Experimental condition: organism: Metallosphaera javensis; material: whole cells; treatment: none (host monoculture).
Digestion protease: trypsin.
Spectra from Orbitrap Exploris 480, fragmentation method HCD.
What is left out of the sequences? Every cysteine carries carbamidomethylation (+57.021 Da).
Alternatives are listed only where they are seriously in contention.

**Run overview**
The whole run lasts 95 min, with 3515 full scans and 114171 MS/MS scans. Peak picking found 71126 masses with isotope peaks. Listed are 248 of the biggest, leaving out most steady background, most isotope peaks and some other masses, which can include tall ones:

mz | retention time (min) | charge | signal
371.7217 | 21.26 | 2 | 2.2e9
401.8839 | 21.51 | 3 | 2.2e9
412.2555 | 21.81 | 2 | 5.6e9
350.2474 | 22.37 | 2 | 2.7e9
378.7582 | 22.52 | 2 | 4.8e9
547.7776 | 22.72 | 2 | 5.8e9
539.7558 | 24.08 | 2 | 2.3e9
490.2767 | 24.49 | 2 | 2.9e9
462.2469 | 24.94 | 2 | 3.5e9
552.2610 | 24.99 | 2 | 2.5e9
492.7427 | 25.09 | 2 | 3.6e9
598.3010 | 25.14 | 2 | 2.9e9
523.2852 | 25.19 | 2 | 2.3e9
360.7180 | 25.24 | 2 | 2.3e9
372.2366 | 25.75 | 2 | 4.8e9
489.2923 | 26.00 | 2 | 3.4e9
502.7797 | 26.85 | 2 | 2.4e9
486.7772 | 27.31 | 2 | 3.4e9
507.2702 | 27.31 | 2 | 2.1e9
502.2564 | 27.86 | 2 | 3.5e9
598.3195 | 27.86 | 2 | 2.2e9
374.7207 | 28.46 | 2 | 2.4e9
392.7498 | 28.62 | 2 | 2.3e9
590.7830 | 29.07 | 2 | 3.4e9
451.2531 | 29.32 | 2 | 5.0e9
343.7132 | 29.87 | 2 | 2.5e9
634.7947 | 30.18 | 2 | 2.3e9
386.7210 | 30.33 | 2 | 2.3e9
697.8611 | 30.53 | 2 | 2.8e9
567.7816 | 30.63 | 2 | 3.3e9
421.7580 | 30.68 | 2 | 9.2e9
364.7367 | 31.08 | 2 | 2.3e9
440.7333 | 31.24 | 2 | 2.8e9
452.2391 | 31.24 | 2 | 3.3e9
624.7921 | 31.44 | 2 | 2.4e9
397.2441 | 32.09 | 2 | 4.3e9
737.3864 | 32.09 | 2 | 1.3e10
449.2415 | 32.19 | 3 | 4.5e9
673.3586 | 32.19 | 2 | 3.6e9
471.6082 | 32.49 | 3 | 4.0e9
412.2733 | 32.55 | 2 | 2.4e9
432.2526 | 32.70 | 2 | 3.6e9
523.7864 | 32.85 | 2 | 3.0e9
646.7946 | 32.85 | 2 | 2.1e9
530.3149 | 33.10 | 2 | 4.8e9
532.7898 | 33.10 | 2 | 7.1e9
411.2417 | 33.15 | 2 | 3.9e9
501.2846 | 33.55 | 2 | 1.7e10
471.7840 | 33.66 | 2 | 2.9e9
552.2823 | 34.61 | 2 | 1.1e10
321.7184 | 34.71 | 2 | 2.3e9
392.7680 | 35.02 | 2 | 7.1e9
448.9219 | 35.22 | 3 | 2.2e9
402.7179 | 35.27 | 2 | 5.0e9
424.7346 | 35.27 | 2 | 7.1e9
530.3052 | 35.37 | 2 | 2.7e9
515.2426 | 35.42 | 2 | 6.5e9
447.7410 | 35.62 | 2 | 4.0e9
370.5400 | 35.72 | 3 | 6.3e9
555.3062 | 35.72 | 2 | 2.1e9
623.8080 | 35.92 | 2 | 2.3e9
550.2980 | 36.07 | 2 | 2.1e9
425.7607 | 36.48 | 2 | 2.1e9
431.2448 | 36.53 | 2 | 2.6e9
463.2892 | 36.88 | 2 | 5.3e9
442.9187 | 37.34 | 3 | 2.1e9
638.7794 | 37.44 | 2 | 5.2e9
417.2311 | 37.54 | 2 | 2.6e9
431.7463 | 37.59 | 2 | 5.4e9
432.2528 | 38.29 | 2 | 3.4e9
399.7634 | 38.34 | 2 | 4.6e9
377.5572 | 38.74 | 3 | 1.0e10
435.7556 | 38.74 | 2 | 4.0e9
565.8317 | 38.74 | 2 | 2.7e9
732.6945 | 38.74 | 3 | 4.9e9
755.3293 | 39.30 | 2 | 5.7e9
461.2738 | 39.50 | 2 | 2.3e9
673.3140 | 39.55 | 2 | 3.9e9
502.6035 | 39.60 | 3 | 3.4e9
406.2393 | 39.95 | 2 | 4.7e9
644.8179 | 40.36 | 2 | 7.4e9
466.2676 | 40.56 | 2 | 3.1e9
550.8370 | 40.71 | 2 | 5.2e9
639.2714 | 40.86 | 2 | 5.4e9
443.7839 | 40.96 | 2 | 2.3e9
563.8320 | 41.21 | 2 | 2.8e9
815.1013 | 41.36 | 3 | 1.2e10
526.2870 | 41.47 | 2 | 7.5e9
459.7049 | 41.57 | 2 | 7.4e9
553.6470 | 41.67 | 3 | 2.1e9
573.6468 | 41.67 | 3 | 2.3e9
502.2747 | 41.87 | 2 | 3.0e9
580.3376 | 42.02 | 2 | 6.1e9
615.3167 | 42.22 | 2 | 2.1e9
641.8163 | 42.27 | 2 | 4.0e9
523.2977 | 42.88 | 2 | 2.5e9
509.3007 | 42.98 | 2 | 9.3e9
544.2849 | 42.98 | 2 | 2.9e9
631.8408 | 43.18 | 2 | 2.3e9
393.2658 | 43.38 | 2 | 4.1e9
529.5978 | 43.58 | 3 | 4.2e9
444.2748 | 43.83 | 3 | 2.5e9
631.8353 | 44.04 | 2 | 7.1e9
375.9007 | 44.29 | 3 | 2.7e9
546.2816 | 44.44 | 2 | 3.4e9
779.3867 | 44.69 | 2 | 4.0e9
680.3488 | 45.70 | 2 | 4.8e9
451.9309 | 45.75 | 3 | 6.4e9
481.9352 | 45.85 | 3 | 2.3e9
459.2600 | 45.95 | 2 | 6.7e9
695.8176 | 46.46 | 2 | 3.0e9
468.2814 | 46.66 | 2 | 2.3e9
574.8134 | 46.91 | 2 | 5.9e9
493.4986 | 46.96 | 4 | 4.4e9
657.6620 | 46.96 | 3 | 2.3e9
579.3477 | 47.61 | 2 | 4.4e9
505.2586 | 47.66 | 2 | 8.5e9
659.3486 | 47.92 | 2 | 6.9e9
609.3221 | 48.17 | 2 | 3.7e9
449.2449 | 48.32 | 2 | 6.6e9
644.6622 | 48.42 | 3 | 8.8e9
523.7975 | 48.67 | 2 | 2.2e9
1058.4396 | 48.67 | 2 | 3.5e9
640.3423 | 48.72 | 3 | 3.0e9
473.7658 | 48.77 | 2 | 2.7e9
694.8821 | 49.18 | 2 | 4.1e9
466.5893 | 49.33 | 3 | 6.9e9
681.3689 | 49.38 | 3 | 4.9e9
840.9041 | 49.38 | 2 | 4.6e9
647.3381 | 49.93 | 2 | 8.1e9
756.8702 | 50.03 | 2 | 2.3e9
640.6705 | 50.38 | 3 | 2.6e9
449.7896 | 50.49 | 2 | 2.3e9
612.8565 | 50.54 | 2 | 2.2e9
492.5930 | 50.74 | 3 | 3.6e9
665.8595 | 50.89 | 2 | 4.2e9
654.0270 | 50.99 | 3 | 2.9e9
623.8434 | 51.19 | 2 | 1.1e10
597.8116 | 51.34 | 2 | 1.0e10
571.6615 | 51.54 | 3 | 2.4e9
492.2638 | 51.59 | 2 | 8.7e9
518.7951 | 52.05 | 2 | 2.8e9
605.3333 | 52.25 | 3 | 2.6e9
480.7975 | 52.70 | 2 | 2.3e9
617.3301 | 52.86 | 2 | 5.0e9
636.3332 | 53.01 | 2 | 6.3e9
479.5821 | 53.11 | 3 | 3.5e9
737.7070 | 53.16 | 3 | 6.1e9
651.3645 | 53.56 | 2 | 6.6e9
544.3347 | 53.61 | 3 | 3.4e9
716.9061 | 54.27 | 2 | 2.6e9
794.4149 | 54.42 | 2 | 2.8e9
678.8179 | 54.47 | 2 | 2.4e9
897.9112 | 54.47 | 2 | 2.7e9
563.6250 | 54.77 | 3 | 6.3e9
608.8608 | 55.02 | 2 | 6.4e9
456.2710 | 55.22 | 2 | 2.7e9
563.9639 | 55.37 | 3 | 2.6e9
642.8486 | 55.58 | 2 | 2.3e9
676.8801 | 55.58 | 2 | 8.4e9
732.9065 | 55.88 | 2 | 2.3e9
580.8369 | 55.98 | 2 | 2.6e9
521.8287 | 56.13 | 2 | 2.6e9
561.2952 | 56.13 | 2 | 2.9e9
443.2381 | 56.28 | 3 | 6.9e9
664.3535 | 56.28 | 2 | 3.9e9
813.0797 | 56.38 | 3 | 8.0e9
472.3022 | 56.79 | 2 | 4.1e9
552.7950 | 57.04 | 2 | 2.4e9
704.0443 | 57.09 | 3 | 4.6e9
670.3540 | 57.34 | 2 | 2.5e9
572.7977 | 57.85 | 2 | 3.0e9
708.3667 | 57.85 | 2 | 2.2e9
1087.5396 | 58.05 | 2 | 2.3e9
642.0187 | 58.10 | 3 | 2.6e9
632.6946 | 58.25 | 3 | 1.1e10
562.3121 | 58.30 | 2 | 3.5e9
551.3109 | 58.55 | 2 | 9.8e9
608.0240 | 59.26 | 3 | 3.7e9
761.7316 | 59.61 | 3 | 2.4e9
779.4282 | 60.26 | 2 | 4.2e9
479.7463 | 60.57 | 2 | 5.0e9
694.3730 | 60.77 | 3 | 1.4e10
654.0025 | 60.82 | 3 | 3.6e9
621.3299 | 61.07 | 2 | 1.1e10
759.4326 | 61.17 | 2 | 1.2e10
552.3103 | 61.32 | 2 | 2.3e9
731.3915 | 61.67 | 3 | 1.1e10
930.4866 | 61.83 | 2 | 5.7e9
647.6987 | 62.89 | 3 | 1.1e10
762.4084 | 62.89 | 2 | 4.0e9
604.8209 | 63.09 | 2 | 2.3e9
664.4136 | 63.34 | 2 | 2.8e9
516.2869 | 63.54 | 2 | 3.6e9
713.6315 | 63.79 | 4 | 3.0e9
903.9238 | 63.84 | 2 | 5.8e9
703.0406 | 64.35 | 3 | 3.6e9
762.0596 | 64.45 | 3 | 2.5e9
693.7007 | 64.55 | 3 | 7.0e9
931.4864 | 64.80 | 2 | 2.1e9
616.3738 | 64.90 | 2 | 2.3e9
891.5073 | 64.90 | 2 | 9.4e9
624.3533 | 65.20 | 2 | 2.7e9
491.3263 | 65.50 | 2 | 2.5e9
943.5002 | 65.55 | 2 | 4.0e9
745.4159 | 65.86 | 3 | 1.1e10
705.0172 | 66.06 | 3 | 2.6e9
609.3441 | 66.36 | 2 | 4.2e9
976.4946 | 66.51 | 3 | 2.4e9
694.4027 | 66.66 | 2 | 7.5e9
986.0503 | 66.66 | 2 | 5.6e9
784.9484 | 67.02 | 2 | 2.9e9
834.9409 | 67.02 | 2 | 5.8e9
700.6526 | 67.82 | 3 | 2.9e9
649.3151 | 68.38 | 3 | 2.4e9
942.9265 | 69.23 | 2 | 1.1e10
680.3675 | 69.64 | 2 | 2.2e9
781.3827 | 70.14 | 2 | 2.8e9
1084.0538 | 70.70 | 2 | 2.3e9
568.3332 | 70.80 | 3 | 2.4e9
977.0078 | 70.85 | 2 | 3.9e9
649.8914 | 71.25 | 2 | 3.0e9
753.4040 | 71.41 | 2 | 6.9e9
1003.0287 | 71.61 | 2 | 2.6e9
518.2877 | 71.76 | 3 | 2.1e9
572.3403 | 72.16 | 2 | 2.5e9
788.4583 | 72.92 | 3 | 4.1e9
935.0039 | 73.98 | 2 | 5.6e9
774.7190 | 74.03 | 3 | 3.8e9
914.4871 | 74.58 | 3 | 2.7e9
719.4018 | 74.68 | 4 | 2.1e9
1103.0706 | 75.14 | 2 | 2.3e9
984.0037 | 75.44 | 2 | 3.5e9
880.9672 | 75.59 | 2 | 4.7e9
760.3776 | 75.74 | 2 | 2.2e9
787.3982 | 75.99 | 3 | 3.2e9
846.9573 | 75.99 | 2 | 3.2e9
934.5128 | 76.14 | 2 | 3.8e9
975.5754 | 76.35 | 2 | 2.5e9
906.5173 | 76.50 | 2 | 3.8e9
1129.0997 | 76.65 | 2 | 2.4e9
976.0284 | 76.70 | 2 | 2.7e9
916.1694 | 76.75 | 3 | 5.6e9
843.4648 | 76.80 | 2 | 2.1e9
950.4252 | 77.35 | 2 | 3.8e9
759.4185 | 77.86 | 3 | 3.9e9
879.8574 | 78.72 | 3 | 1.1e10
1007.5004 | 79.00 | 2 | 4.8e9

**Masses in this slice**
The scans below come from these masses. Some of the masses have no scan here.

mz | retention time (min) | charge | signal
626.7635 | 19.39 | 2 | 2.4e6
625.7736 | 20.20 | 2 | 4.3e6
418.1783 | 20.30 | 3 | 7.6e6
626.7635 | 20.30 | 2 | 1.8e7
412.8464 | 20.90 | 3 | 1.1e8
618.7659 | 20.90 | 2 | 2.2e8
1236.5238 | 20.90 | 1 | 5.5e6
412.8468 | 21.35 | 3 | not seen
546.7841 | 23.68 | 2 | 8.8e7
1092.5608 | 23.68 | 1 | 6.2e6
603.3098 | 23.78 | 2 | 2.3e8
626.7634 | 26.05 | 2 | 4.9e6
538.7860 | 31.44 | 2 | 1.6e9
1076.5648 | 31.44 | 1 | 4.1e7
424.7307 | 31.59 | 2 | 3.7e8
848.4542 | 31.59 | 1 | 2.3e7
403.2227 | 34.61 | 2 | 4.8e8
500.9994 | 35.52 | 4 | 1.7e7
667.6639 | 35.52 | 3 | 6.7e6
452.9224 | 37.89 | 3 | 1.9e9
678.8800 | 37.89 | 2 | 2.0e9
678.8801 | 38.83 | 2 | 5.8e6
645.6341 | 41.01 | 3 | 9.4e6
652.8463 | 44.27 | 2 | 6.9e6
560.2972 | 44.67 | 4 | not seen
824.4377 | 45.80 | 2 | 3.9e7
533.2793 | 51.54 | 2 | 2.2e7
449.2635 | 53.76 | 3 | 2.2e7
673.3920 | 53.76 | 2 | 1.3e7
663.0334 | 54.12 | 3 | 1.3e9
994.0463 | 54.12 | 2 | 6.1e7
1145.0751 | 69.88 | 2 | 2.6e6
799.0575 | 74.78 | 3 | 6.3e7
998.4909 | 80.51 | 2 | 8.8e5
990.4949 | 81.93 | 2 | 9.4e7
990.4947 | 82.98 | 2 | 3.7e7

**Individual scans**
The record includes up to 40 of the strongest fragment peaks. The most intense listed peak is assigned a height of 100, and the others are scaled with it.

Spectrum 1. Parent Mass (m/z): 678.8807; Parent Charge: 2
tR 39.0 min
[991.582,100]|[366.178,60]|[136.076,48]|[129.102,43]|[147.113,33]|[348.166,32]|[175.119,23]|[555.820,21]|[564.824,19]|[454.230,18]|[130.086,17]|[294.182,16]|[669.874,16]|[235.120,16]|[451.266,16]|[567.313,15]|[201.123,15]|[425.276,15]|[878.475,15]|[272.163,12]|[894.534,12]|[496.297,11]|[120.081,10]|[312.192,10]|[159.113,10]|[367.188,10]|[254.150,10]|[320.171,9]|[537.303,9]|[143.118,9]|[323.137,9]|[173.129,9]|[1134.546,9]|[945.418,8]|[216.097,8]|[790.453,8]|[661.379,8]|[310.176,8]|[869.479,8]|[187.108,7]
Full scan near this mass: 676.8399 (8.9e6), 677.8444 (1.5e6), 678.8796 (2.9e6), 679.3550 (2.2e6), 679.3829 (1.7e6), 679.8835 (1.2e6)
ID: EVHPTIIISGYK
ID confidence: 99%
Annotation: y1-H2O at 129.102, y1-NH3 at 130.086, immonium Y at 136.076, y1 at 147.113, a2 at 201.123, int. HP at 235.120, int. PTI-H2O at 294.182, y2 at 310.176, int. PTI at 312.192, b3-H2O at 348.166, b3 at 366.178, int. PTII at 425.276, y4 at 454.230, y9²⁺ at 496.297, y10-H2O²⁺ at 555.820, y10²⁺ at 564.824, y5 at 567.313, precursor-H2O²⁺ at 669.874, b7 at 790.453, y8 at 894.534, y9 at 991.582

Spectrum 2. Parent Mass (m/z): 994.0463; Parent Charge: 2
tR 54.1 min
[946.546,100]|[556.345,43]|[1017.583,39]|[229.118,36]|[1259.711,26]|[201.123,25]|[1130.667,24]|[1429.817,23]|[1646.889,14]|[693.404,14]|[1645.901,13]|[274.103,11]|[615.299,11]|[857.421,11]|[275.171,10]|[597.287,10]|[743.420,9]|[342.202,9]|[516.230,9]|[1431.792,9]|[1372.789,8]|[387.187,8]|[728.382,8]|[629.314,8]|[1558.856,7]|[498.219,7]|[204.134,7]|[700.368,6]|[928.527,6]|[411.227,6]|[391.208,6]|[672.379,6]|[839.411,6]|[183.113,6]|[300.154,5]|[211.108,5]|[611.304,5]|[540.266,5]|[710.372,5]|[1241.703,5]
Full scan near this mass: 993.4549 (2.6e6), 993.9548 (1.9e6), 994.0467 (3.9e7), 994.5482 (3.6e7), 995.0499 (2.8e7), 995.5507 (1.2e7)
ID: EVISEGLELAPGVHPALAGK
ID confidence: 99%
Annotation: a2 at 201.123, y2 at 204.134, b2-H2O at 211.108, b2 at 229.118, int. SEG at 274.103, y3 at 275.171, int. EGL at 300.154, b3 at 342.202, int. ISEG at 387.187, int. PGVH at 391.208, b4-H2O at 411.227, b5-H2O at 540.266, y6 at 556.345, b6-H2O at 597.287, b6 at 615.299, y7 at 693.404, b7-H2O at 710.372, b7 at 728.382, b8-H2O at 839.411, b8 at 857.421, y10 at 946.546, y11 at 1017.583, y12 at 1130.667, y13-H2O at 1241.703, y13 at 1259.711, y14 at 1372.789, y15 at 1429.817, y16 at 1558.856, y17 at 1645.901

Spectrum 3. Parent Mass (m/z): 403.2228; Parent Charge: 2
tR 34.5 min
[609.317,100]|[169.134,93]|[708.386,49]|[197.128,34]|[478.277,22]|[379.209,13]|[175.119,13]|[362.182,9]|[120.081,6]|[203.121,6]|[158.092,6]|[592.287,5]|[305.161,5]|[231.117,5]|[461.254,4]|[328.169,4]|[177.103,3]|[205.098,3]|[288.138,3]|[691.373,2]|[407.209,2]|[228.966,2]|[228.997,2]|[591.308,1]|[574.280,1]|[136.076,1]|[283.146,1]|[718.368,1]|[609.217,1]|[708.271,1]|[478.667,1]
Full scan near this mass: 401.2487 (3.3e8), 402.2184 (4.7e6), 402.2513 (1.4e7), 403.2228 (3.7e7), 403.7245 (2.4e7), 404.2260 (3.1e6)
ID: PVMVGFR
ID confidence: 99%
Annotation: immonium F at 120.081, y1-NH3 at 158.092, a2 at 169.134, y1 at 175.119, int. GF-CO at 177.103, b2 at 197.128, int. VM-CO at 203.121, int. GF at 205.098, int. VM at 231.117, int. MVG at 288.138, y5²⁺ at 305.161, b3 at 328.169, y3-NH3 at 362.182, y3 at 379.209, y4-NH3 at 461.254, y4 at 478.277, y5-NH3 at 592.287, y5 at 609.317, y6 at 708.386

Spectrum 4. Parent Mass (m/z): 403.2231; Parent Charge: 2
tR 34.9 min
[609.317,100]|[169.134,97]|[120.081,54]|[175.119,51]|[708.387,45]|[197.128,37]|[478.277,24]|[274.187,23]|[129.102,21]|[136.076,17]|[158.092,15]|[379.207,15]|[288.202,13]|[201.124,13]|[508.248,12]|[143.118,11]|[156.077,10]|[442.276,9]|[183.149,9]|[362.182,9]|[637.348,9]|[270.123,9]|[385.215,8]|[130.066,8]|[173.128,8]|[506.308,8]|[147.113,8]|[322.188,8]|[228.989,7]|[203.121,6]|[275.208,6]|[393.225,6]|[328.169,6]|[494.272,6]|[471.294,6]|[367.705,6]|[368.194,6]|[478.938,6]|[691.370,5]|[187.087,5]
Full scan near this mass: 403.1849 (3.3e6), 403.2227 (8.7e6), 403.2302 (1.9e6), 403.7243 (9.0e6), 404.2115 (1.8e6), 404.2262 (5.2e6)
Same precursor as scan 3 and at about the same time. The peaks in common include scan 3's b2, b3, y1, y3, y4, y5 and y6.
ID: PVMVGFR
ID confidence: 99%
Annotation: immonium F at 120.081, y1-NH3 at 158.092, a2 at 169.134, y1 at 175.119, b2 at 197.128, y2 at 322.188, b3 at 328.169, y3-NH3 at 362.182, y3 at 379.207, y4 at 478.277, y5 at 609.317, y6 at 708.387

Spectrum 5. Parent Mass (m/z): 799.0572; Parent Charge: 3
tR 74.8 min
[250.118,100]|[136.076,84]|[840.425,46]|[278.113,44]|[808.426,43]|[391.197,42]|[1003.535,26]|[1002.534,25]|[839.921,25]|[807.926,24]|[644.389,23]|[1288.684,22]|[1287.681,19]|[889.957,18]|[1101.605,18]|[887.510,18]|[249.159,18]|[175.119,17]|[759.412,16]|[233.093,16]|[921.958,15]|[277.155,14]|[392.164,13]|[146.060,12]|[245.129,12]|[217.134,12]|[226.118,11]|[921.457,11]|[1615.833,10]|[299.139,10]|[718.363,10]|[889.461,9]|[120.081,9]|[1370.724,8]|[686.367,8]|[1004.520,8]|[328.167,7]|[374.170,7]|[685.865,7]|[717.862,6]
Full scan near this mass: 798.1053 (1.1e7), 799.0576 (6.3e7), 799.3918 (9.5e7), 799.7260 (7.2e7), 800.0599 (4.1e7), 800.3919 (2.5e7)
ID: NYLYFPYM(+15.99)WVDKDWALVR
ID confidence: 99%
Annotation: immonium F at 120.081, immonium Y at 136.076, y1 at 175.119, int. FP-CO at 217.134, int. FP at 245.129, int. YL-CO at 249.159, a2 at 250.118, int. YL at 277.155, b2 at 278.113, b3-NH3 at 374.170, b3 at 391.197, y5 at 644.389, y11-CH4SO²⁺ at 685.865, y11-CH4SO²⁺ 13C at 686.367, y11²⁺ at 717.862, y11²⁺ 13C at 718.363, y6 at 759.412, y7 at 887.510, y14-CH4SO²⁺ at 889.461, y14-CH4SO²⁺ 13C at 889.957, y14²⁺ at 921.457, y14²⁺ 13C at 921.958, y8 at 1002.534, y8 13C at 1003.535, y9 at 1101.605, y10 at 1287.681, y10 13C at 1288.684, y11-CH4SO at 1370.724

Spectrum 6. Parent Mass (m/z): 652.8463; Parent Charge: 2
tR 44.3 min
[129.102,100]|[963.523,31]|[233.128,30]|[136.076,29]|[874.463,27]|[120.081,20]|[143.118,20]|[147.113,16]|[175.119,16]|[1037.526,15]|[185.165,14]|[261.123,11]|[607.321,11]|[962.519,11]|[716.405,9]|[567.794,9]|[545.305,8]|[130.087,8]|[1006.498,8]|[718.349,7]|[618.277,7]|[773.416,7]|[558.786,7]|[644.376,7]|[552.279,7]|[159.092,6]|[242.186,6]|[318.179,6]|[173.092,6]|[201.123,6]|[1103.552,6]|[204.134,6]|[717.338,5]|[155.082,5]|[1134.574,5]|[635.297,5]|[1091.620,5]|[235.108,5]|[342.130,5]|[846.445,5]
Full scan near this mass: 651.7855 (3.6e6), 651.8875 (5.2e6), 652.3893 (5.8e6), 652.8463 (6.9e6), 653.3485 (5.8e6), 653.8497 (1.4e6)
ID: no peptide assigned

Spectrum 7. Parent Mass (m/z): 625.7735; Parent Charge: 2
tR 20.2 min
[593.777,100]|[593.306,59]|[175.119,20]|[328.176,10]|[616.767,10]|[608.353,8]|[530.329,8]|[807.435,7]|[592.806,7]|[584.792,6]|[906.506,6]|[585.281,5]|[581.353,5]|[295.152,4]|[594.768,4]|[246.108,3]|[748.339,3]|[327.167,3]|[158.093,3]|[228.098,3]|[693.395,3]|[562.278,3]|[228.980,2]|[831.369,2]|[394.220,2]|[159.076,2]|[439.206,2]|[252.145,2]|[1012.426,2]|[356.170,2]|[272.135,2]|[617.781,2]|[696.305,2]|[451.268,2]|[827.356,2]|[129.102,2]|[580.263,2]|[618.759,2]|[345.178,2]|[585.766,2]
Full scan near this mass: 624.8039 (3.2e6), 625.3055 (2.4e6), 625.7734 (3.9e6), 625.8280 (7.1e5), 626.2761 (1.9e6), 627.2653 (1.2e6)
ID: unknown

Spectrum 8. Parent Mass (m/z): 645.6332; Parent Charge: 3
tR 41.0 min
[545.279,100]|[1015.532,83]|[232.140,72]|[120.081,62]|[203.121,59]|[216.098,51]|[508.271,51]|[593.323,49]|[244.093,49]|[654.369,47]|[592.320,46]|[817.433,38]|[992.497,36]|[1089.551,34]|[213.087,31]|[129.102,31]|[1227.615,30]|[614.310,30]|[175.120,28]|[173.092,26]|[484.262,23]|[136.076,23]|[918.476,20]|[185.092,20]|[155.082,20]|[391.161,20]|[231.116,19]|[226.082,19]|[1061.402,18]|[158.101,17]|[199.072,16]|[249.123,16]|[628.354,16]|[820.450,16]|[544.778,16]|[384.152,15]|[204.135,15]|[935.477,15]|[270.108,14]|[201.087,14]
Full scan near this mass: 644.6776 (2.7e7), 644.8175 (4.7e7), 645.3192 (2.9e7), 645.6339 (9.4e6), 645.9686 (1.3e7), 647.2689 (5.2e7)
ID: NEFTTDPDPTYGITHAR
ID confidence: 99%
Annotation: immonium F at 120.081, immonium Y at 136.076, y1 at 175.120, int. DP-CO at 185.092, int. DP at 213.087, a2 at 216.098, b2-H2O at 226.082, b2 at 244.093, int. FT at 249.123, b3 at 391.161, y4 at 484.262, y9²⁺ at 508.271, y11²⁺ at 614.310, y6 at 654.369, y7 at 817.433, y8 at 918.476, y9 at 1015.532, y11 at 1227.615

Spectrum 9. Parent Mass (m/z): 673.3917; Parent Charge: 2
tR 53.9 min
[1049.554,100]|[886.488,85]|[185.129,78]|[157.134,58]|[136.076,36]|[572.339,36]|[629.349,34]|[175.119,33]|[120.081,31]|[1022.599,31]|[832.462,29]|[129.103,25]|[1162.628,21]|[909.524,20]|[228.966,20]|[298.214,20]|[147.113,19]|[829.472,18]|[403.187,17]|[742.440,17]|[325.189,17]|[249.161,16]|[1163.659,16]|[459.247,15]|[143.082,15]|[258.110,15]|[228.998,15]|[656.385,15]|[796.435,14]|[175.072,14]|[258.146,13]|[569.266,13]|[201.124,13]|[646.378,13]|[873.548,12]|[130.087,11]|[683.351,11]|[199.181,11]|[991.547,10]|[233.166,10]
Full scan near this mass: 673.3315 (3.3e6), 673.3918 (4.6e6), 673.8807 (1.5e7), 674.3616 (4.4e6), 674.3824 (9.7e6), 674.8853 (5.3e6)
ID: NPILLLIPCHR
ID confidence: 25%
Could also be: NPILLIIPCHR 25%; QKSTFLGPLINK 5%
Annotation (best match): y1 at 175.119, b3 at 325.189, y4 at 569.266

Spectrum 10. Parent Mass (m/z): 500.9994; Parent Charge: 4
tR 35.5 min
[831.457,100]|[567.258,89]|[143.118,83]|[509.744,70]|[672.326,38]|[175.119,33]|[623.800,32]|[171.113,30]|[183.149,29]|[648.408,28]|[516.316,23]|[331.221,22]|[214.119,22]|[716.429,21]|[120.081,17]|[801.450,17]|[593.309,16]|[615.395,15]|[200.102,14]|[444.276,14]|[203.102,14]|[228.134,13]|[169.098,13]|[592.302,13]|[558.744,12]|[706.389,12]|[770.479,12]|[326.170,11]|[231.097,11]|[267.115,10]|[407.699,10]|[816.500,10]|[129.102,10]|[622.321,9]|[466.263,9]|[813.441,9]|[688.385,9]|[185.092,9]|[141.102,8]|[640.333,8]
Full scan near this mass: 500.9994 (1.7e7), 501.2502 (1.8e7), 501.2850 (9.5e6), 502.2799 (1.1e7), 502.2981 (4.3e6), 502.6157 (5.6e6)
ID: VNLETTPIDGFSGHSDRR
ID confidence: 90%
Annotation: immonium F at 120.081, y1 at 175.119, b2 at 214.119, int. PID at 326.170, y2 at 331.221, y7²⁺ at 407.699, y9²⁺ at 509.744, y10-NH3²⁺ at 558.744, y10²⁺ at 567.258, y11²⁺ at 623.800, b6-H2O at 640.333, y12²⁺ at 672.326

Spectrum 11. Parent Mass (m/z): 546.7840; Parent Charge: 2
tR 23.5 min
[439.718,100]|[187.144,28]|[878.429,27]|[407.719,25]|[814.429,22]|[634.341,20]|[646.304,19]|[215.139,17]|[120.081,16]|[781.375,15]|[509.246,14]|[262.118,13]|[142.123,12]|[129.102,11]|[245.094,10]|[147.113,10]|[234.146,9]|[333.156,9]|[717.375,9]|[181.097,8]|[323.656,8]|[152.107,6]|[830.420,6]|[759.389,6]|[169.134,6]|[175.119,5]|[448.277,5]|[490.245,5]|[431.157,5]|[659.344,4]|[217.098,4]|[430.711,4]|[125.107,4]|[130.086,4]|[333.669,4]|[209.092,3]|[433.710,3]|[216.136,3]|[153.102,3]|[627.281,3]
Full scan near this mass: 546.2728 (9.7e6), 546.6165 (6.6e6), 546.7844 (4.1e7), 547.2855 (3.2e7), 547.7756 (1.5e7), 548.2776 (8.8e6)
ID: LTPM(+15.99)GETLSK
ID confidence: 99%
Annotation: y1-H2O at 129.102, y1-NH3 at 130.086, y1 at 147.113, a2 at 187.144, b2 at 215.139, y2-H2O at 216.136, y2 at 234.146, int. PM(+15.99) at 245.094, y8-CH4SO²⁺ at 407.719, y8-H2O²⁺ at 430.711, int. PM(+15.99)GE at 431.157, y8²⁺ at 439.718, y4 at 448.277, y9²⁺ at 490.245, b6-H2O at 627.281, y6 at 634.341, y7-CH4SO at 717.375, y7 at 781.375, y8-CH4SO at 814.429, y8 at 878.429

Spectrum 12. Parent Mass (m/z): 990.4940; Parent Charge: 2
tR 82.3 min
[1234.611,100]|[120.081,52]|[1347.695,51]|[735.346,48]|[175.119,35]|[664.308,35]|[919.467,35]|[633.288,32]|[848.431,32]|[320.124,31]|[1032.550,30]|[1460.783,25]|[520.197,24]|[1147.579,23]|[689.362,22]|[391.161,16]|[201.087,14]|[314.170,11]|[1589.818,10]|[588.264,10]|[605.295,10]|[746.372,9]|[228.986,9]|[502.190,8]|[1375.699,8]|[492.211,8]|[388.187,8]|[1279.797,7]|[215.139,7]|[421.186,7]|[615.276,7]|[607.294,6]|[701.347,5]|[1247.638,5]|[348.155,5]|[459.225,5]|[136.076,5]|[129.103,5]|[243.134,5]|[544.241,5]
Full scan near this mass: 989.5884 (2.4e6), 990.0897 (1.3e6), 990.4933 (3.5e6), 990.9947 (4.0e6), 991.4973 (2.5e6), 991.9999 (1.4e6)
ID: DGFAELISDLAIAGSVMDR
ID confidence: 99%
Annotation: immonium F at 120.081, y1 at 175.119, int. AE at 201.087, int. EL-CO at 215.139, int. EL at 243.134, int. AEL at 314.170, b3 at 320.124, int. FAE at 348.155, b4 at 391.161, y3 at 421.186, b5-H2O at 502.190, a6 at 605.295, b6-H2O at 615.276, b6 at 633.288, y6 at 664.308, y7 at 735.346, b7 at 746.372, y8 at 848.431, y9 at 919.467, y10 at 1032.550, y11 at 1147.579, y12 at 1234.611, y13 at 1347.695, y14 at 1460.783, y15 at 1589.818

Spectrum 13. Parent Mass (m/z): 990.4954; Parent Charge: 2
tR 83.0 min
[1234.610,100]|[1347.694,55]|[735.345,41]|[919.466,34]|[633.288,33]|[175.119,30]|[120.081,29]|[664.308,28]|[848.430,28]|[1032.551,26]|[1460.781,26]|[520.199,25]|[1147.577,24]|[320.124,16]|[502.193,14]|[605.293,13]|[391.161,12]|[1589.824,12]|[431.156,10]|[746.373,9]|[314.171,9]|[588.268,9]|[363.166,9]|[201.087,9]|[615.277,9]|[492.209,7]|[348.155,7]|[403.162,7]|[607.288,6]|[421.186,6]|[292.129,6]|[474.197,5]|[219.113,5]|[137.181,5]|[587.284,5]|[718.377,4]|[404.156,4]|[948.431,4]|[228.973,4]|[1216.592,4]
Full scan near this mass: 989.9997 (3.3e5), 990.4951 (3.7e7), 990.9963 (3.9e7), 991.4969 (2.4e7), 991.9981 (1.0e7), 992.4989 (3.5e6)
The same precursor as scan 12. Recurring here: scan 12's y8, y9, y10, y11, y12, y13, y14 and y15.
ID: DGFAELISDLAIAGSVMDR
ID confidence: 99%
Annotation: immonium F at 120.081, y1 at 175.119, int. AE at 201.087, int. FA at 219.113, a3 at 292.129, int. AEL at 314.171, b3 at 320.124, int. FAE at 348.155, a4 at 363.166, b4 at 391.161, y3-NH3 at 404.156, y3 at 421.186, a5 at 492.209, b5-H2O at 502.193, b5 at 520.199, a6 at 605.293, y5 at 607.288, b6-H2O at 615.277, b6 at 633.288, y6 at 664.308, a7 at 718.377, y7 at 735.345, b7 at 746.373, y8 at 848.430, y9 at 919.466, b9 at 948.431, y10 at 1032.551, y11 at 1147.577, y12-H2O at 1216.592, y12 at 1234.610, y13 at 1347.694, y14 at 1460.781, y15 at 1589.824

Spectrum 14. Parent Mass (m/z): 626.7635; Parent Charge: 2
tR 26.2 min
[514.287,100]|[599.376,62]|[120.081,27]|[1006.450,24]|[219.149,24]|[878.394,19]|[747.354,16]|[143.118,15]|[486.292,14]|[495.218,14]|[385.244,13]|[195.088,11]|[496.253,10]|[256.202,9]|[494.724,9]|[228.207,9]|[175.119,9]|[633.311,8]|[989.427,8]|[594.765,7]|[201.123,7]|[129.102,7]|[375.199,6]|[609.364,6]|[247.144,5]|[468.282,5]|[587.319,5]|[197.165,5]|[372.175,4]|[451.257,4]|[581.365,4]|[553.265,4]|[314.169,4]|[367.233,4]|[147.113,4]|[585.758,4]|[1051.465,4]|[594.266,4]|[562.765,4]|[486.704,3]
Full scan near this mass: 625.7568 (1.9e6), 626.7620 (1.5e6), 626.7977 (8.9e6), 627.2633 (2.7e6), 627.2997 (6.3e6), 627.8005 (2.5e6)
ID: HGFMGESM(+15.99)ANR
ID confidence: 80%
Could also be: HGFM(+15.99)GESMANR 10%
The doubt is over which residue is modified.
Annotation (best match): immonium F at 120.081, y1 at 175.119, b2 at 195.088, y5 at 594.266, precursor-CH4SO²⁺ at 594.765, y10-CH4SO at 1051.465

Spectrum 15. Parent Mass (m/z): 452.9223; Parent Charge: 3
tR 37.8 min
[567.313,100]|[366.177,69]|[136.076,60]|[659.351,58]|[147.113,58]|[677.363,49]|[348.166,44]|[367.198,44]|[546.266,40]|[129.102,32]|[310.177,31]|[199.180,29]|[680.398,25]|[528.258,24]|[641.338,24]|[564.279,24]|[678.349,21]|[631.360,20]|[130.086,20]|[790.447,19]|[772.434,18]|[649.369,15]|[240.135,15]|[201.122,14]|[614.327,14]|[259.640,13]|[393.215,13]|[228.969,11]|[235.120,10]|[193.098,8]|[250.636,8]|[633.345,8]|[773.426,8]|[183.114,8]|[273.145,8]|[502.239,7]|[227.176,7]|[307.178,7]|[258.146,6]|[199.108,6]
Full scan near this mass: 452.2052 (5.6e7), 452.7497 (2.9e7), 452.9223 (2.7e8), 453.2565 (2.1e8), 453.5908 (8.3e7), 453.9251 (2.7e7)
The same neutral mass as scan 1, at another charge. Shared peaks include that scan's b3, b7, y1, y2 and y5.
ID: EVHPTIIISGYK
ID confidence: 99%
Annotation: y1-H2O at 129.102, y1-NH3 at 130.086, immonium Y at 136.076, y1 at 147.113, int. PT at 199.108, int. II-CO at 199.180, a2 at 201.122, int. II at 227.176, int. HP at 235.120, int. ISG-H2O at 240.135, int. ISG at 258.146, y2 at 310.177, b3-H2O at 348.166, b3 at 366.177, y3 at 367.198, b5-H2O at 546.266, b5 at 564.279, y5 at 567.313, a6 at 649.369, b6-H2O at 659.351, b6 at 677.363, y6 at 680.398, b7-H2O at 772.434, b7 at 790.447

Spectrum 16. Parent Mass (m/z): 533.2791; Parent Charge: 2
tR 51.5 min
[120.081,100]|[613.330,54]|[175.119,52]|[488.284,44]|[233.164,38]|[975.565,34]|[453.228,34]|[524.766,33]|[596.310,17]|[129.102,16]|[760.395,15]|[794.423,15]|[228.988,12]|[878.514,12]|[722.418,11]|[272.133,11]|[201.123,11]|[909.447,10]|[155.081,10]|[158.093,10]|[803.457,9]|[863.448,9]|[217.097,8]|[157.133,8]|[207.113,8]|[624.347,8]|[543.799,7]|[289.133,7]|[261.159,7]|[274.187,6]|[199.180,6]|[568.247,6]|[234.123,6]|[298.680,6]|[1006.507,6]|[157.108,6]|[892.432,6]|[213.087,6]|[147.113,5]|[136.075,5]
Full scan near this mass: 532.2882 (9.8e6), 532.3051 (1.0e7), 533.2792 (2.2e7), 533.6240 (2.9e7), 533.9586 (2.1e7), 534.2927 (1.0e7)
ID: RDLLDFMR
ID confidence: 99%
Annotation: immonium F at 120.081, y1-H2O at 157.108, y1-NH3 at 158.093, y1 at 175.119, b2 at 272.133, y2-NH3 at 289.133, y3 at 453.228, precursor-NH3²⁺ at 524.766, y4 at 568.247, b5-NH3 at 596.310, b5 at 613.330, b6 at 760.395, y6 at 794.423, y7-NH3 at 892.432, y7 at 909.447

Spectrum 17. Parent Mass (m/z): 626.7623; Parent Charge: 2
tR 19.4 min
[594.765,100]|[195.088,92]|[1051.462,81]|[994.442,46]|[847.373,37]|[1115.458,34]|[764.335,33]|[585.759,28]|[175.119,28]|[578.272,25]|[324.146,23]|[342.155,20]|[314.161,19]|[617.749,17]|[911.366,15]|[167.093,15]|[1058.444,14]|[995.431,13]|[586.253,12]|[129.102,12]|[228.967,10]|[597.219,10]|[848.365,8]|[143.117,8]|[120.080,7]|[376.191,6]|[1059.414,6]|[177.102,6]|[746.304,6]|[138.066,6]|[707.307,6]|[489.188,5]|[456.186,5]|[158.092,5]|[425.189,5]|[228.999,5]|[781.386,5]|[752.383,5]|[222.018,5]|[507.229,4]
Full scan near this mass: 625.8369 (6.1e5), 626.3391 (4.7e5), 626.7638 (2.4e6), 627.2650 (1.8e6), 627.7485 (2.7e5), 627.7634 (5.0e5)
ID: HGFM(+15.99)GESMANR
ID confidence: 99%
Annotation: immonium F at 120.080, y1-NH3 at 158.092, a2 at 167.093, y1 at 175.119, b2 at 195.088, a3 at 314.161, b3-H2O at 324.146, b3 at 342.155, b4-CH4SO at 425.189, y8²⁺ at 456.186, b4 at 489.188, y5 at 578.272, precursor-CH4SO²⁺ at 594.765, precursor-H2O²⁺ at 617.749, y6 at 707.307, y7 at 764.335, y8-CH4SO at 847.373, y8 at 911.366, y9-CH4SO at 994.442, y10-CH4SO at 1051.462, y9 at 1058.444, y10 at 1115.458

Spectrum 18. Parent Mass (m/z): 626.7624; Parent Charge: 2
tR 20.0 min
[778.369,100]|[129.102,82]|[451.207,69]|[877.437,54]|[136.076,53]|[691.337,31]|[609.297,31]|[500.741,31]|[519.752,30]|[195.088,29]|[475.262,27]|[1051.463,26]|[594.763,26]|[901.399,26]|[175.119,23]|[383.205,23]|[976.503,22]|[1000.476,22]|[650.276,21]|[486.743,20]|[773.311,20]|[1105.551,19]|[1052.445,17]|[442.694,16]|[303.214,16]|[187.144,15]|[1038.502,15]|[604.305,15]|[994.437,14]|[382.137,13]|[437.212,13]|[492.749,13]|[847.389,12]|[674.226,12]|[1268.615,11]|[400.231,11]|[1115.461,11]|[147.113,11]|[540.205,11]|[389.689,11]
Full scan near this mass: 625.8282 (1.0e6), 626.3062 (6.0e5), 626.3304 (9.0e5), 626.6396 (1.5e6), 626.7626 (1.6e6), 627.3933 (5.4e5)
Same precursor as scan 17. The peaks in common include scan 17's b2, y1 and y10.
ID: HGFM(+15.99)GESMANR
ID confidence: 65%
Could also be: HGFMGESM(+15.99)ANR 25%
The doubt is over which residue is modified.
Annotation (best match): y1 at 175.119, b2 at 195.088, precursor-CH4SO²⁺ at 594.763, y9-CH4SO at 994.437, y10-CH4SO at 1051.463, y10 at 1115.461

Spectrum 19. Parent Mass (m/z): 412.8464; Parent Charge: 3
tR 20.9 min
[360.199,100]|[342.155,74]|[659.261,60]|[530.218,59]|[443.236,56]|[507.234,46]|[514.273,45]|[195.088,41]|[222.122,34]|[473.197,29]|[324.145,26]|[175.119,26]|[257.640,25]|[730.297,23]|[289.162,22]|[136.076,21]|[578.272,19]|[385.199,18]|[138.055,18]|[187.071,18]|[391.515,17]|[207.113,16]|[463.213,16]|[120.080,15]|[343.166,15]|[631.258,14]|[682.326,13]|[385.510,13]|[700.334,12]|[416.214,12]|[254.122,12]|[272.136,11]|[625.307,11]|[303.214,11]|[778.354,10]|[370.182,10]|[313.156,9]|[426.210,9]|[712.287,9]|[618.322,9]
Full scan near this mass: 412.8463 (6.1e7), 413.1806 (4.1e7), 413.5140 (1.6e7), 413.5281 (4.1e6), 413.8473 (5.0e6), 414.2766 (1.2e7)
Against scan 17, this peptide measures about 15.99 Da lighter. Shared peaks include that scan's b2, b3, y1 and y5. Shifted by that mass: that scan's b4 to 473.197.
ID: HGFMGESMANR
ID confidence: 99%
Annotation: immonium F at 120.080, y1 at 175.119, int. GE at 187.071, b2 at 195.088, y2-NH3 at 272.136, y2 at 289.162, b3-H2O at 324.145, b3 at 342.155, y3 at 360.199, b4 at 473.197, b5 at 530.218, y5 at 578.272, b6 at 659.261

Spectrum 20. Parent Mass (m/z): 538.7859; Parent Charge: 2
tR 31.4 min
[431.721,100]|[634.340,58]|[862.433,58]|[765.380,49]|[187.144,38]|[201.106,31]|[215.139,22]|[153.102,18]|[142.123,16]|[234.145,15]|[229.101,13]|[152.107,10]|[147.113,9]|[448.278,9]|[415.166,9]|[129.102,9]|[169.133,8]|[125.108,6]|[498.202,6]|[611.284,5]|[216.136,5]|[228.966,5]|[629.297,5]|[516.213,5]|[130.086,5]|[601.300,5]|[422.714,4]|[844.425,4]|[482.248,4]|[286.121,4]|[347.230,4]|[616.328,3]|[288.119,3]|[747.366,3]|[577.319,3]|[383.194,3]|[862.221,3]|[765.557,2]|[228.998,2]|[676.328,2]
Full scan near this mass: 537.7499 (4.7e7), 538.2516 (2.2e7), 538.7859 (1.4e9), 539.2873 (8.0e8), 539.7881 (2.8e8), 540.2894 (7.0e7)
Against scan 11, this peptide measures about 16.00 Da lighter. Recurring here: that scan's b2, y1, y2, y4 and y6. Moved by the same mass, divided by the ion's charge: scan 11's y7 to 765.380, y8 to 862.433, y8²⁺ to 431.721, y9²⁺ to 482.248.
ID: LTPMGETLSK
ID confidence: 99%
Annotation: y1-H2O at 129.102, y1-NH3 at 130.086, y1 at 147.113, a2 at 187.144, int. PM-CO at 201.106, b2 at 215.139, y2-H2O at 216.136, int. PM at 229.101, y2 at 234.145, int. PMG at 286.121, int. GET at 288.119, y3 at 347.230, y7²⁺ at 383.194, int. PMGE at 415.166, y8-H2O²⁺ at 422.714, y8²⁺ at 431.721, y4 at 448.278, y9²⁺ at 482.248, int. PMGET at 516.213, y5 at 577.319, a6 at 601.300, b6-H2O at 611.284, y6-H2O at 616.328, b6 at 629.297, y6 at 634.340, y7-H2O at 747.366, y7 at 765.380, y8-H2O at 844.425, y8 at 862.433

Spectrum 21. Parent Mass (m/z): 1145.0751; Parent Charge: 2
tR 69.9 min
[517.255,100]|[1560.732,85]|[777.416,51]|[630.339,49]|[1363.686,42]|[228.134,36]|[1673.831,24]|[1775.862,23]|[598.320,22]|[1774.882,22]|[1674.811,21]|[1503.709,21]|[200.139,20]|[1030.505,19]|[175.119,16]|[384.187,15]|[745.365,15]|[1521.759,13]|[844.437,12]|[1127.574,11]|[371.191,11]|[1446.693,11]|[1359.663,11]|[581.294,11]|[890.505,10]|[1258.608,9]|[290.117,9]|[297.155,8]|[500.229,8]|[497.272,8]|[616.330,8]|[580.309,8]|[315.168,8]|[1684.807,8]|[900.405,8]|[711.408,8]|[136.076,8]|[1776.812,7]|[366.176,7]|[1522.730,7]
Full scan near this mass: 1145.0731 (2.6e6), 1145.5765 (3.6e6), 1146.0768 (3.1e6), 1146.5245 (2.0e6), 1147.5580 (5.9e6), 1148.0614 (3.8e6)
ID: NLSSLTIGGSTDLGEVDIPMNR
ID confidence: 99%
Annotation: y1 at 175.119, a2 at 200.139, b2 at 228.134, b3-H2O at 297.155, b3 at 315.168, b4-H2O at 384.187, b5-H2O at 497.272, y4-NH3 at 500.229, y4 at 517.255, b6-H2O at 598.320, b6 at 616.330, y5 at 630.339, b7-H2O at 711.408, y6 at 745.365, y7 at 844.437, y9 at 1030.505, y11 at 1258.608, y12 at 1359.663, y13 at 1446.693, y14 at 1503.709, y15 at 1560.732, y16 at 1673.831, y17 at 1774.882
Looks chimeric with: MGTMGEYGTPNFDIPESAFVK, charge 2, m/z 1146.02; its peaks: b3 at 290.117, y7 at 777.416, y12 at 1363.686, y14 at 1521.759

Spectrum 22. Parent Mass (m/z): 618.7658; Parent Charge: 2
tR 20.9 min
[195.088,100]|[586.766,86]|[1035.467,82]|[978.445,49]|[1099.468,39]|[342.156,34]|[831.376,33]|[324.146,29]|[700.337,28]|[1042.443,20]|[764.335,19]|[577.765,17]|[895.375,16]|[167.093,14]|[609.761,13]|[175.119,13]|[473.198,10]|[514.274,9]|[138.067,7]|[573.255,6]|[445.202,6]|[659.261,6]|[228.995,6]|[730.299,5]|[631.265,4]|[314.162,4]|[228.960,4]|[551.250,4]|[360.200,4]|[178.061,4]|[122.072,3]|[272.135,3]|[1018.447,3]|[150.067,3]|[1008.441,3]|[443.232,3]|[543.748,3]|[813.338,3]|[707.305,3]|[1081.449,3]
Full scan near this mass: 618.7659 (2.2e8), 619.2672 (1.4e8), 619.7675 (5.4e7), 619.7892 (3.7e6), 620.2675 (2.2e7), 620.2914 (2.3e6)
The same neutral mass as scan 19, at another charge and at about the same time. The peaks in common include that scan's b2, b3, b4, b6, y1 and y3.
ID: HGFMGESMANR
ID confidence: 99%
Annotation: a2 at 167.093, y1 at 175.119, b2 at 195.088, y2-NH3 at 272.135, a3 at 314.162, b3-H2O at 324.146, b3 at 342.156, y3 at 360.200, a4 at 445.202, b4 at 473.198, precursor-H2O²⁺ at 609.761, a6 at 631.265, b6 at 659.261, y7 at 764.335, y8 at 895.375, y9 at 1042.443, y10-H2O at 1081.449, y10 at 1099.468

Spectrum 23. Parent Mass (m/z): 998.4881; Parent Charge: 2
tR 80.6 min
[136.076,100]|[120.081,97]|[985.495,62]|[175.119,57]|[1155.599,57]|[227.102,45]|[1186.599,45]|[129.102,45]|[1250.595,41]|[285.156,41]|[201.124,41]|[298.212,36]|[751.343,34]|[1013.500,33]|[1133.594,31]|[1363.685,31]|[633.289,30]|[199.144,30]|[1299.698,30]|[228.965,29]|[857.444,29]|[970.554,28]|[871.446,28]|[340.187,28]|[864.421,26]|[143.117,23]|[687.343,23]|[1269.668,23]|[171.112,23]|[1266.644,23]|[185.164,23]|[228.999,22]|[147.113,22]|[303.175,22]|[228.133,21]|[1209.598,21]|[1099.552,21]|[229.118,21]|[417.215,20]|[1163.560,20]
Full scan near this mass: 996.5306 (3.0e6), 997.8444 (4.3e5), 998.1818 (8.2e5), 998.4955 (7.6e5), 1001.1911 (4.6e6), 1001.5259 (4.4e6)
Compared with scan 13, the neutral mass is about 15.99 Da heavier. Recurring here: scan 13's b6 and y1. Moved by the same mass: that scan's y7 to 751.343, y8 to 864.421, y11 to 1163.560, y12 to 1250.595, y13 to 1363.685.
ID: DGFAELISDLAIAGSVM(+15.99)DR
ID confidence: 90%
Annotation: immonium F at 120.081, y1 at 175.119, int. LAI at 298.212, b6 at 633.289, y7-CH4SO at 687.343, y7 at 751.343, y8 at 864.421, y11 at 1163.560, y12-CH4SO at 1186.599, y12 at 1250.595, y13 at 1363.685

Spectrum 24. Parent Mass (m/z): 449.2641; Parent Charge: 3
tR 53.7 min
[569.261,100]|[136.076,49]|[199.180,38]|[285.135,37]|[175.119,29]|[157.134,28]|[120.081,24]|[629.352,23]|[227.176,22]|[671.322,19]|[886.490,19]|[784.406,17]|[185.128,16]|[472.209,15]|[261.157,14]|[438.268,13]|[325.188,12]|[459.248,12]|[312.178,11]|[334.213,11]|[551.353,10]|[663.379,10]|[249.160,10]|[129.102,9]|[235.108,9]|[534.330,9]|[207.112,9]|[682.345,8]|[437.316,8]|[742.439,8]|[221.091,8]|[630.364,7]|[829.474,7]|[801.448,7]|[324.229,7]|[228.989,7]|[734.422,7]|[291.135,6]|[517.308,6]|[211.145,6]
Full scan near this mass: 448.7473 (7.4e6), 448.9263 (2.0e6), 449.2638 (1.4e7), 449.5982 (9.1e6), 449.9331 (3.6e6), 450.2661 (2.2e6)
ID: NPILLLIPCHR
ID confidence: 50%
Could also be: NPILLIIPCHR 50%
The I/L forms fit the peaks equally well.
Annotation (best match): y1 at 175.119, y4²⁺ at 285.135, y2 at 312.178, int. PIL at 324.229, b3 at 325.188, int. PILL at 437.316, b4 at 438.268, y3 at 472.209, b5-NH3 at 534.330, b5 at 551.353, y4 at 569.261, y5 at 682.345
Looks chimeric with: ALLYGSIGIFHR, charge 3, m/z 449.59; its peaks: b2 at 185.128, y3 at 459.248, y5 at 629.352, y6 at 742.439, y7 at 829.474, y8 at 886.490

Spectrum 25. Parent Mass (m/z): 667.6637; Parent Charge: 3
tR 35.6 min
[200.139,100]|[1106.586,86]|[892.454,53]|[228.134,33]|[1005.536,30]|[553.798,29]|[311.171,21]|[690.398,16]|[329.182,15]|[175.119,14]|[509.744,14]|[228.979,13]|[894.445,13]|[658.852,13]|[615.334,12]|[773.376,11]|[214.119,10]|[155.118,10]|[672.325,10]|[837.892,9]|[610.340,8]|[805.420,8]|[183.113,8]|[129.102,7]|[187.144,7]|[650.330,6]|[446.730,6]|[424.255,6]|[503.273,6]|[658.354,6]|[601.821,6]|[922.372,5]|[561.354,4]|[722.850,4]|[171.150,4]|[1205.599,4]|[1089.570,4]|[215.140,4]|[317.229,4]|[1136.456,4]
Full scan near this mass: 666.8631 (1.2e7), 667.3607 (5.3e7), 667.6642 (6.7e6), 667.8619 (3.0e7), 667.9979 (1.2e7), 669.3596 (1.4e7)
Same neutral mass as scan 10, in a different charge state and at about the same time. The peaks in common include scan 10's b2, y1, y9²⁺ and y12²⁺.
ID: VNLETTPIDGFSGHSDRR
ID confidence: 90%
Annotation: y1 at 175.119, b2 at 214.119, y9²⁺ at 509.744, y12²⁺ at 672.325, y13²⁺ at 722.850, y14²⁺ at 773.376, y15²⁺ at 837.892, y16²⁺ at 894.445

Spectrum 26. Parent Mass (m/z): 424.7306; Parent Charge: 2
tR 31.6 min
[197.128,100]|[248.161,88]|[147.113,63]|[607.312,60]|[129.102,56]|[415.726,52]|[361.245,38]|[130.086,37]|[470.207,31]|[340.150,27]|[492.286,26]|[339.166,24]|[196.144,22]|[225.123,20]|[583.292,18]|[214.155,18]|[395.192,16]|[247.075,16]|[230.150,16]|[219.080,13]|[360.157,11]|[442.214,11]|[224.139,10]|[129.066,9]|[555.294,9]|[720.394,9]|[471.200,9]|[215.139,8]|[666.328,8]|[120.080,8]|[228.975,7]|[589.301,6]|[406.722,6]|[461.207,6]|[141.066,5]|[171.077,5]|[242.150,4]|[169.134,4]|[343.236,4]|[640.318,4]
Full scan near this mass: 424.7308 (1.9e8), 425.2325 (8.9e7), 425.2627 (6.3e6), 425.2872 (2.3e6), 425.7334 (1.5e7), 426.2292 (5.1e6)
ID: QLDMLTK
ID confidence: 99%
Annotation: y1-H2O at 129.102, y1-NH3 at 130.086, y1 at 147.113, int. LT-H2O at 197.128, a2 at 214.155, int. LT at 215.139, int. DM-CO at 219.080, b2-H2O at 224.139, b2-NH3 at 225.123, y2-H2O at 230.150, b2 at 242.150, int. DM at 247.075, y2 at 248.161, b3-H2O at 339.166, b3-NH3 at 340.150, y3-H2O at 343.236, int. LDM at 360.157, y3 at 361.245, precursor-H2O²⁺ at 415.726, int. DMLT at 461.207, b4-H2O at 470.207, y4 at 492.286, b5-H2O at 583.292, y5-H2O at 589.301, y5 at 607.312, y6 at 720.394

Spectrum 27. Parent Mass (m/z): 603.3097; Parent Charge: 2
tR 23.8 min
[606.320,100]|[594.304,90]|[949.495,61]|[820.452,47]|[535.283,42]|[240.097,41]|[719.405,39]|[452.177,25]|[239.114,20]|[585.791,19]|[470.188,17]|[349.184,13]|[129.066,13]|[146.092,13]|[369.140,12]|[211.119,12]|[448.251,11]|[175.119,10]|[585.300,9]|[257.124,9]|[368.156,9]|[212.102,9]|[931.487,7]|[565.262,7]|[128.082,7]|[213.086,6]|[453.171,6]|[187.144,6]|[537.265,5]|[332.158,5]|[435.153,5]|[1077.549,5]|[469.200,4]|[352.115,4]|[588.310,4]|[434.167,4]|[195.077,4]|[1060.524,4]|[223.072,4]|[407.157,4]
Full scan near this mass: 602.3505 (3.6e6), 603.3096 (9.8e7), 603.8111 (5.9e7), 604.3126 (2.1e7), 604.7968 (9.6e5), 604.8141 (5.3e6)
ID: no reliable match

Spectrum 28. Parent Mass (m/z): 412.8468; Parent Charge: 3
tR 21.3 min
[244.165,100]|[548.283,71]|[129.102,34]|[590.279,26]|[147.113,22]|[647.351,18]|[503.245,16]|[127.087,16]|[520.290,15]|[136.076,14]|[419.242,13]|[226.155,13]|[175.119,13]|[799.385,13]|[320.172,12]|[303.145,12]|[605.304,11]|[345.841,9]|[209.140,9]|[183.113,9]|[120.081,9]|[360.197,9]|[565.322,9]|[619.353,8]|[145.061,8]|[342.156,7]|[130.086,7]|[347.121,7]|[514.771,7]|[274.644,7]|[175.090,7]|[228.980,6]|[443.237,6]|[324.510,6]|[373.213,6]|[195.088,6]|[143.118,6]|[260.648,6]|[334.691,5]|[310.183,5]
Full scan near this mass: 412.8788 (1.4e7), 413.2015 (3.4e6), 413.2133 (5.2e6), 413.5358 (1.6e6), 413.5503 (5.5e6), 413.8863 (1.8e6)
Same precursor as scan 19 and at about the same time. The peaks in common include scan 19's b2, b3, y1 and y3.
ID: HGFMGESMANR
ID confidence: 90%
Annotation: immonium F at 120.081, y1 at 175.119, b2 at 195.088, b3 at 342.156, y3 at 360.197

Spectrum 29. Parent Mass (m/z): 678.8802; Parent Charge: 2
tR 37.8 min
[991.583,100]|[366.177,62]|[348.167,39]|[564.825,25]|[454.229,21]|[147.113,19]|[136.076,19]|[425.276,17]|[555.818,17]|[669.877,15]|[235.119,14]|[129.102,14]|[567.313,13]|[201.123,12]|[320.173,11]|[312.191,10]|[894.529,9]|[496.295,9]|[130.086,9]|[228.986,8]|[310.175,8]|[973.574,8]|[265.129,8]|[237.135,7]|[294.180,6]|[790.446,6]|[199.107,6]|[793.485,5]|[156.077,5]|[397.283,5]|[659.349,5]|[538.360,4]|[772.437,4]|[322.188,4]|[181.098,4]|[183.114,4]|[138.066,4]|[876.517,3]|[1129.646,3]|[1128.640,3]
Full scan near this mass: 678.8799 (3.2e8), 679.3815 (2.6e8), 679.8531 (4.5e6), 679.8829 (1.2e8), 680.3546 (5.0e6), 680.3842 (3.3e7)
Same neutral mass as scan 15, at another charge and at about the same time. Recurring here: that scan's b3, b7, y1, y2 and y5.
ID: EVHPTIIISGYK
ID confidence: 99%
Annotation: y1-H2O at 129.102, y1-NH3 at 130.086, immonium Y at 136.076, y1 at 147.113, int. PT-H2O at 181.098, int. PT at 199.107, a2 at 201.123, int. HP at 235.119, int. VH at 237.135, int. PTI-H2O at 294.180, y2 at 310.175, int. PTI at 312.191, b3-H2O at 348.167, b3 at 366.177, int. PTII at 425.276, y4 at 454.229, y9²⁺ at 496.295, int. PTIII at 538.360, y10-H2O²⁺ at 555.818, y10²⁺ at 564.825, y5 at 567.313, b6-H2O at 659.349, precursor-H2O²⁺ at 669.877, b7-H2O at 772.437, b7 at 790.446, y7 at 793.485, y8-H2O at 876.517, y8 at 894.529, y9-H2O at 973.574, y9 at 991.583, y10 at 1128.640, y10 13C at 1129.646

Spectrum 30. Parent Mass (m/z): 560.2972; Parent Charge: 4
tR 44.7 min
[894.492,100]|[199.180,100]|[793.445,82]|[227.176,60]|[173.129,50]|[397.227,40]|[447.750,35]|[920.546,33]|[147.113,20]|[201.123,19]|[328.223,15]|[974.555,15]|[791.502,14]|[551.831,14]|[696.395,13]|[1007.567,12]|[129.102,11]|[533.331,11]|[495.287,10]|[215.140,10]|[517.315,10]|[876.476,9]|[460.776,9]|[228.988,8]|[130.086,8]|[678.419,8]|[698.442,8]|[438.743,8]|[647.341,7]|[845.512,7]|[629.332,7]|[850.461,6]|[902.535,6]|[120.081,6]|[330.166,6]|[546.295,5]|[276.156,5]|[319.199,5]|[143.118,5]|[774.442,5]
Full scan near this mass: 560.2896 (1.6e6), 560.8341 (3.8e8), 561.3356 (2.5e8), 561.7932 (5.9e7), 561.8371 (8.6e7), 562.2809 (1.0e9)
ID: unidentified
Part of the spectrum fits: IITPYTLATK, charge 2, m/z 560.83; its peaks: y1 at 147.113, b2 at 227.176, y3 at 319.199, b3 at 328.223, y5 at 533.331, y6 at 696.395, y7 at 793.445, y8 at 894.492, b9 at 974.555

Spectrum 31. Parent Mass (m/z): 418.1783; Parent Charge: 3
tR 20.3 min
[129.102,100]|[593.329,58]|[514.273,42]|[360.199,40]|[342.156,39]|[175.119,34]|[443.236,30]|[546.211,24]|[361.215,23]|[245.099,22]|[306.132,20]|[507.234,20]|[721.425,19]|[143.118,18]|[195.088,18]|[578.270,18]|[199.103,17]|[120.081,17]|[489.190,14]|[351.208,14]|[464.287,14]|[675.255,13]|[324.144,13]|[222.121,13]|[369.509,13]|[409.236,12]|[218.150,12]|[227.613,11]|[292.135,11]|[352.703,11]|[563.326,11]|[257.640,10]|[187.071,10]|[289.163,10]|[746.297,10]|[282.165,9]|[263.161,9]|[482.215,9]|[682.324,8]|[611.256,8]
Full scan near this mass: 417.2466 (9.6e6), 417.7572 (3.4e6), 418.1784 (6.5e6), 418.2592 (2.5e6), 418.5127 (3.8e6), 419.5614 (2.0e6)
Same neutral mass as scan 17, in a different charge state. Shared peaks include scan 17's b2, b3, b4, y1 and y5.
ID: HGFM(+15.99)GESMANR
ID confidence: 99%
Annotation: immonium F at 120.081, y1 at 175.119, b2 at 195.088, b4²⁺ at 245.099, y2 at 289.163, b3-H2O at 324.144, b3 at 342.156, y3 at 360.199, b5-CH4SO at 482.215, b4 at 489.190, b5 at 546.211, y5 at 578.270, b6-CH4SO at 611.256, b6 at 675.255

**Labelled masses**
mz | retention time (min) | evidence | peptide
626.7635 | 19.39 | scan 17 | HGFM(+15.99)GESMANR
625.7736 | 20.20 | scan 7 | unknown
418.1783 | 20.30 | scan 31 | HGFM(+15.99)GESMANR
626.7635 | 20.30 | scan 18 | HGFM(+15.99)GESMANR (site uncertain)
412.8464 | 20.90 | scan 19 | HGFMGESMANR
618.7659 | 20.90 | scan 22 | HGFMGESMANR
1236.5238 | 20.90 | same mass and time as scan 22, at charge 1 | HGFMGESMANR
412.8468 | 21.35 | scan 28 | HGFMGESMANR
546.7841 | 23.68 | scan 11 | LTPM(+15.99)GETLSK
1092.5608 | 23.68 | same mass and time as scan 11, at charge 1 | LTPM(+15.99)GETLSK
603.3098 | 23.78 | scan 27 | unknown
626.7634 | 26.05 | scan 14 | HGFMGESM(+15.99)ANR (site uncertain)
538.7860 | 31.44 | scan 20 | LTPMGETLSK
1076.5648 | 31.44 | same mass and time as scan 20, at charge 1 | LTPMGETLSK
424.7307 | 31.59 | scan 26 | QLDMLTK
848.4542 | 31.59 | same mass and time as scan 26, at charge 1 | QLDMLTK
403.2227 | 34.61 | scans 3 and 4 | PVMVGFR
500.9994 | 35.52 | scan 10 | VNLETTPIDGFSGHSDRR
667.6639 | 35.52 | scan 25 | VNLETTPIDGFSGHSDRR
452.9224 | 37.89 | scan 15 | EVHPTIIISGYK
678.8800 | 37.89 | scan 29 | EVHPTIIISGYK
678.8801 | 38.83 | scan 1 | EVHPTIIISGYK
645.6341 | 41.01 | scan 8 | NEFTTDPDPTYGITHAR
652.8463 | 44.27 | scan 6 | unknown
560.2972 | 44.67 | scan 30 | unknown
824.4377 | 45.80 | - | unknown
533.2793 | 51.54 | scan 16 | RDLLDFMR
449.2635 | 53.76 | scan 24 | NPILLLIPCHR (I or L uncertain)
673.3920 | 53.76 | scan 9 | NPILLLIPCHR (only a guess)
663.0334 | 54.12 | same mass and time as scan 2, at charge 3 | EVISEGLELAPGVHPALAGK
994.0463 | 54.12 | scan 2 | EVISEGLELAPGVHPALAGK
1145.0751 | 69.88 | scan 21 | NLSSLTIGGSTDLGEVDIPMNR
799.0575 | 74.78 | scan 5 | NYLYFPYM(+15.99)WVDKDWALVR
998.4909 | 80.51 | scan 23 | DGFAELISDLAIAGSVM(+15.99)DR
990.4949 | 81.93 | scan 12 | DGFAELISDLAIAGSVMDR
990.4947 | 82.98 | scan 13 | DGFAELISDLAIAGSVMDR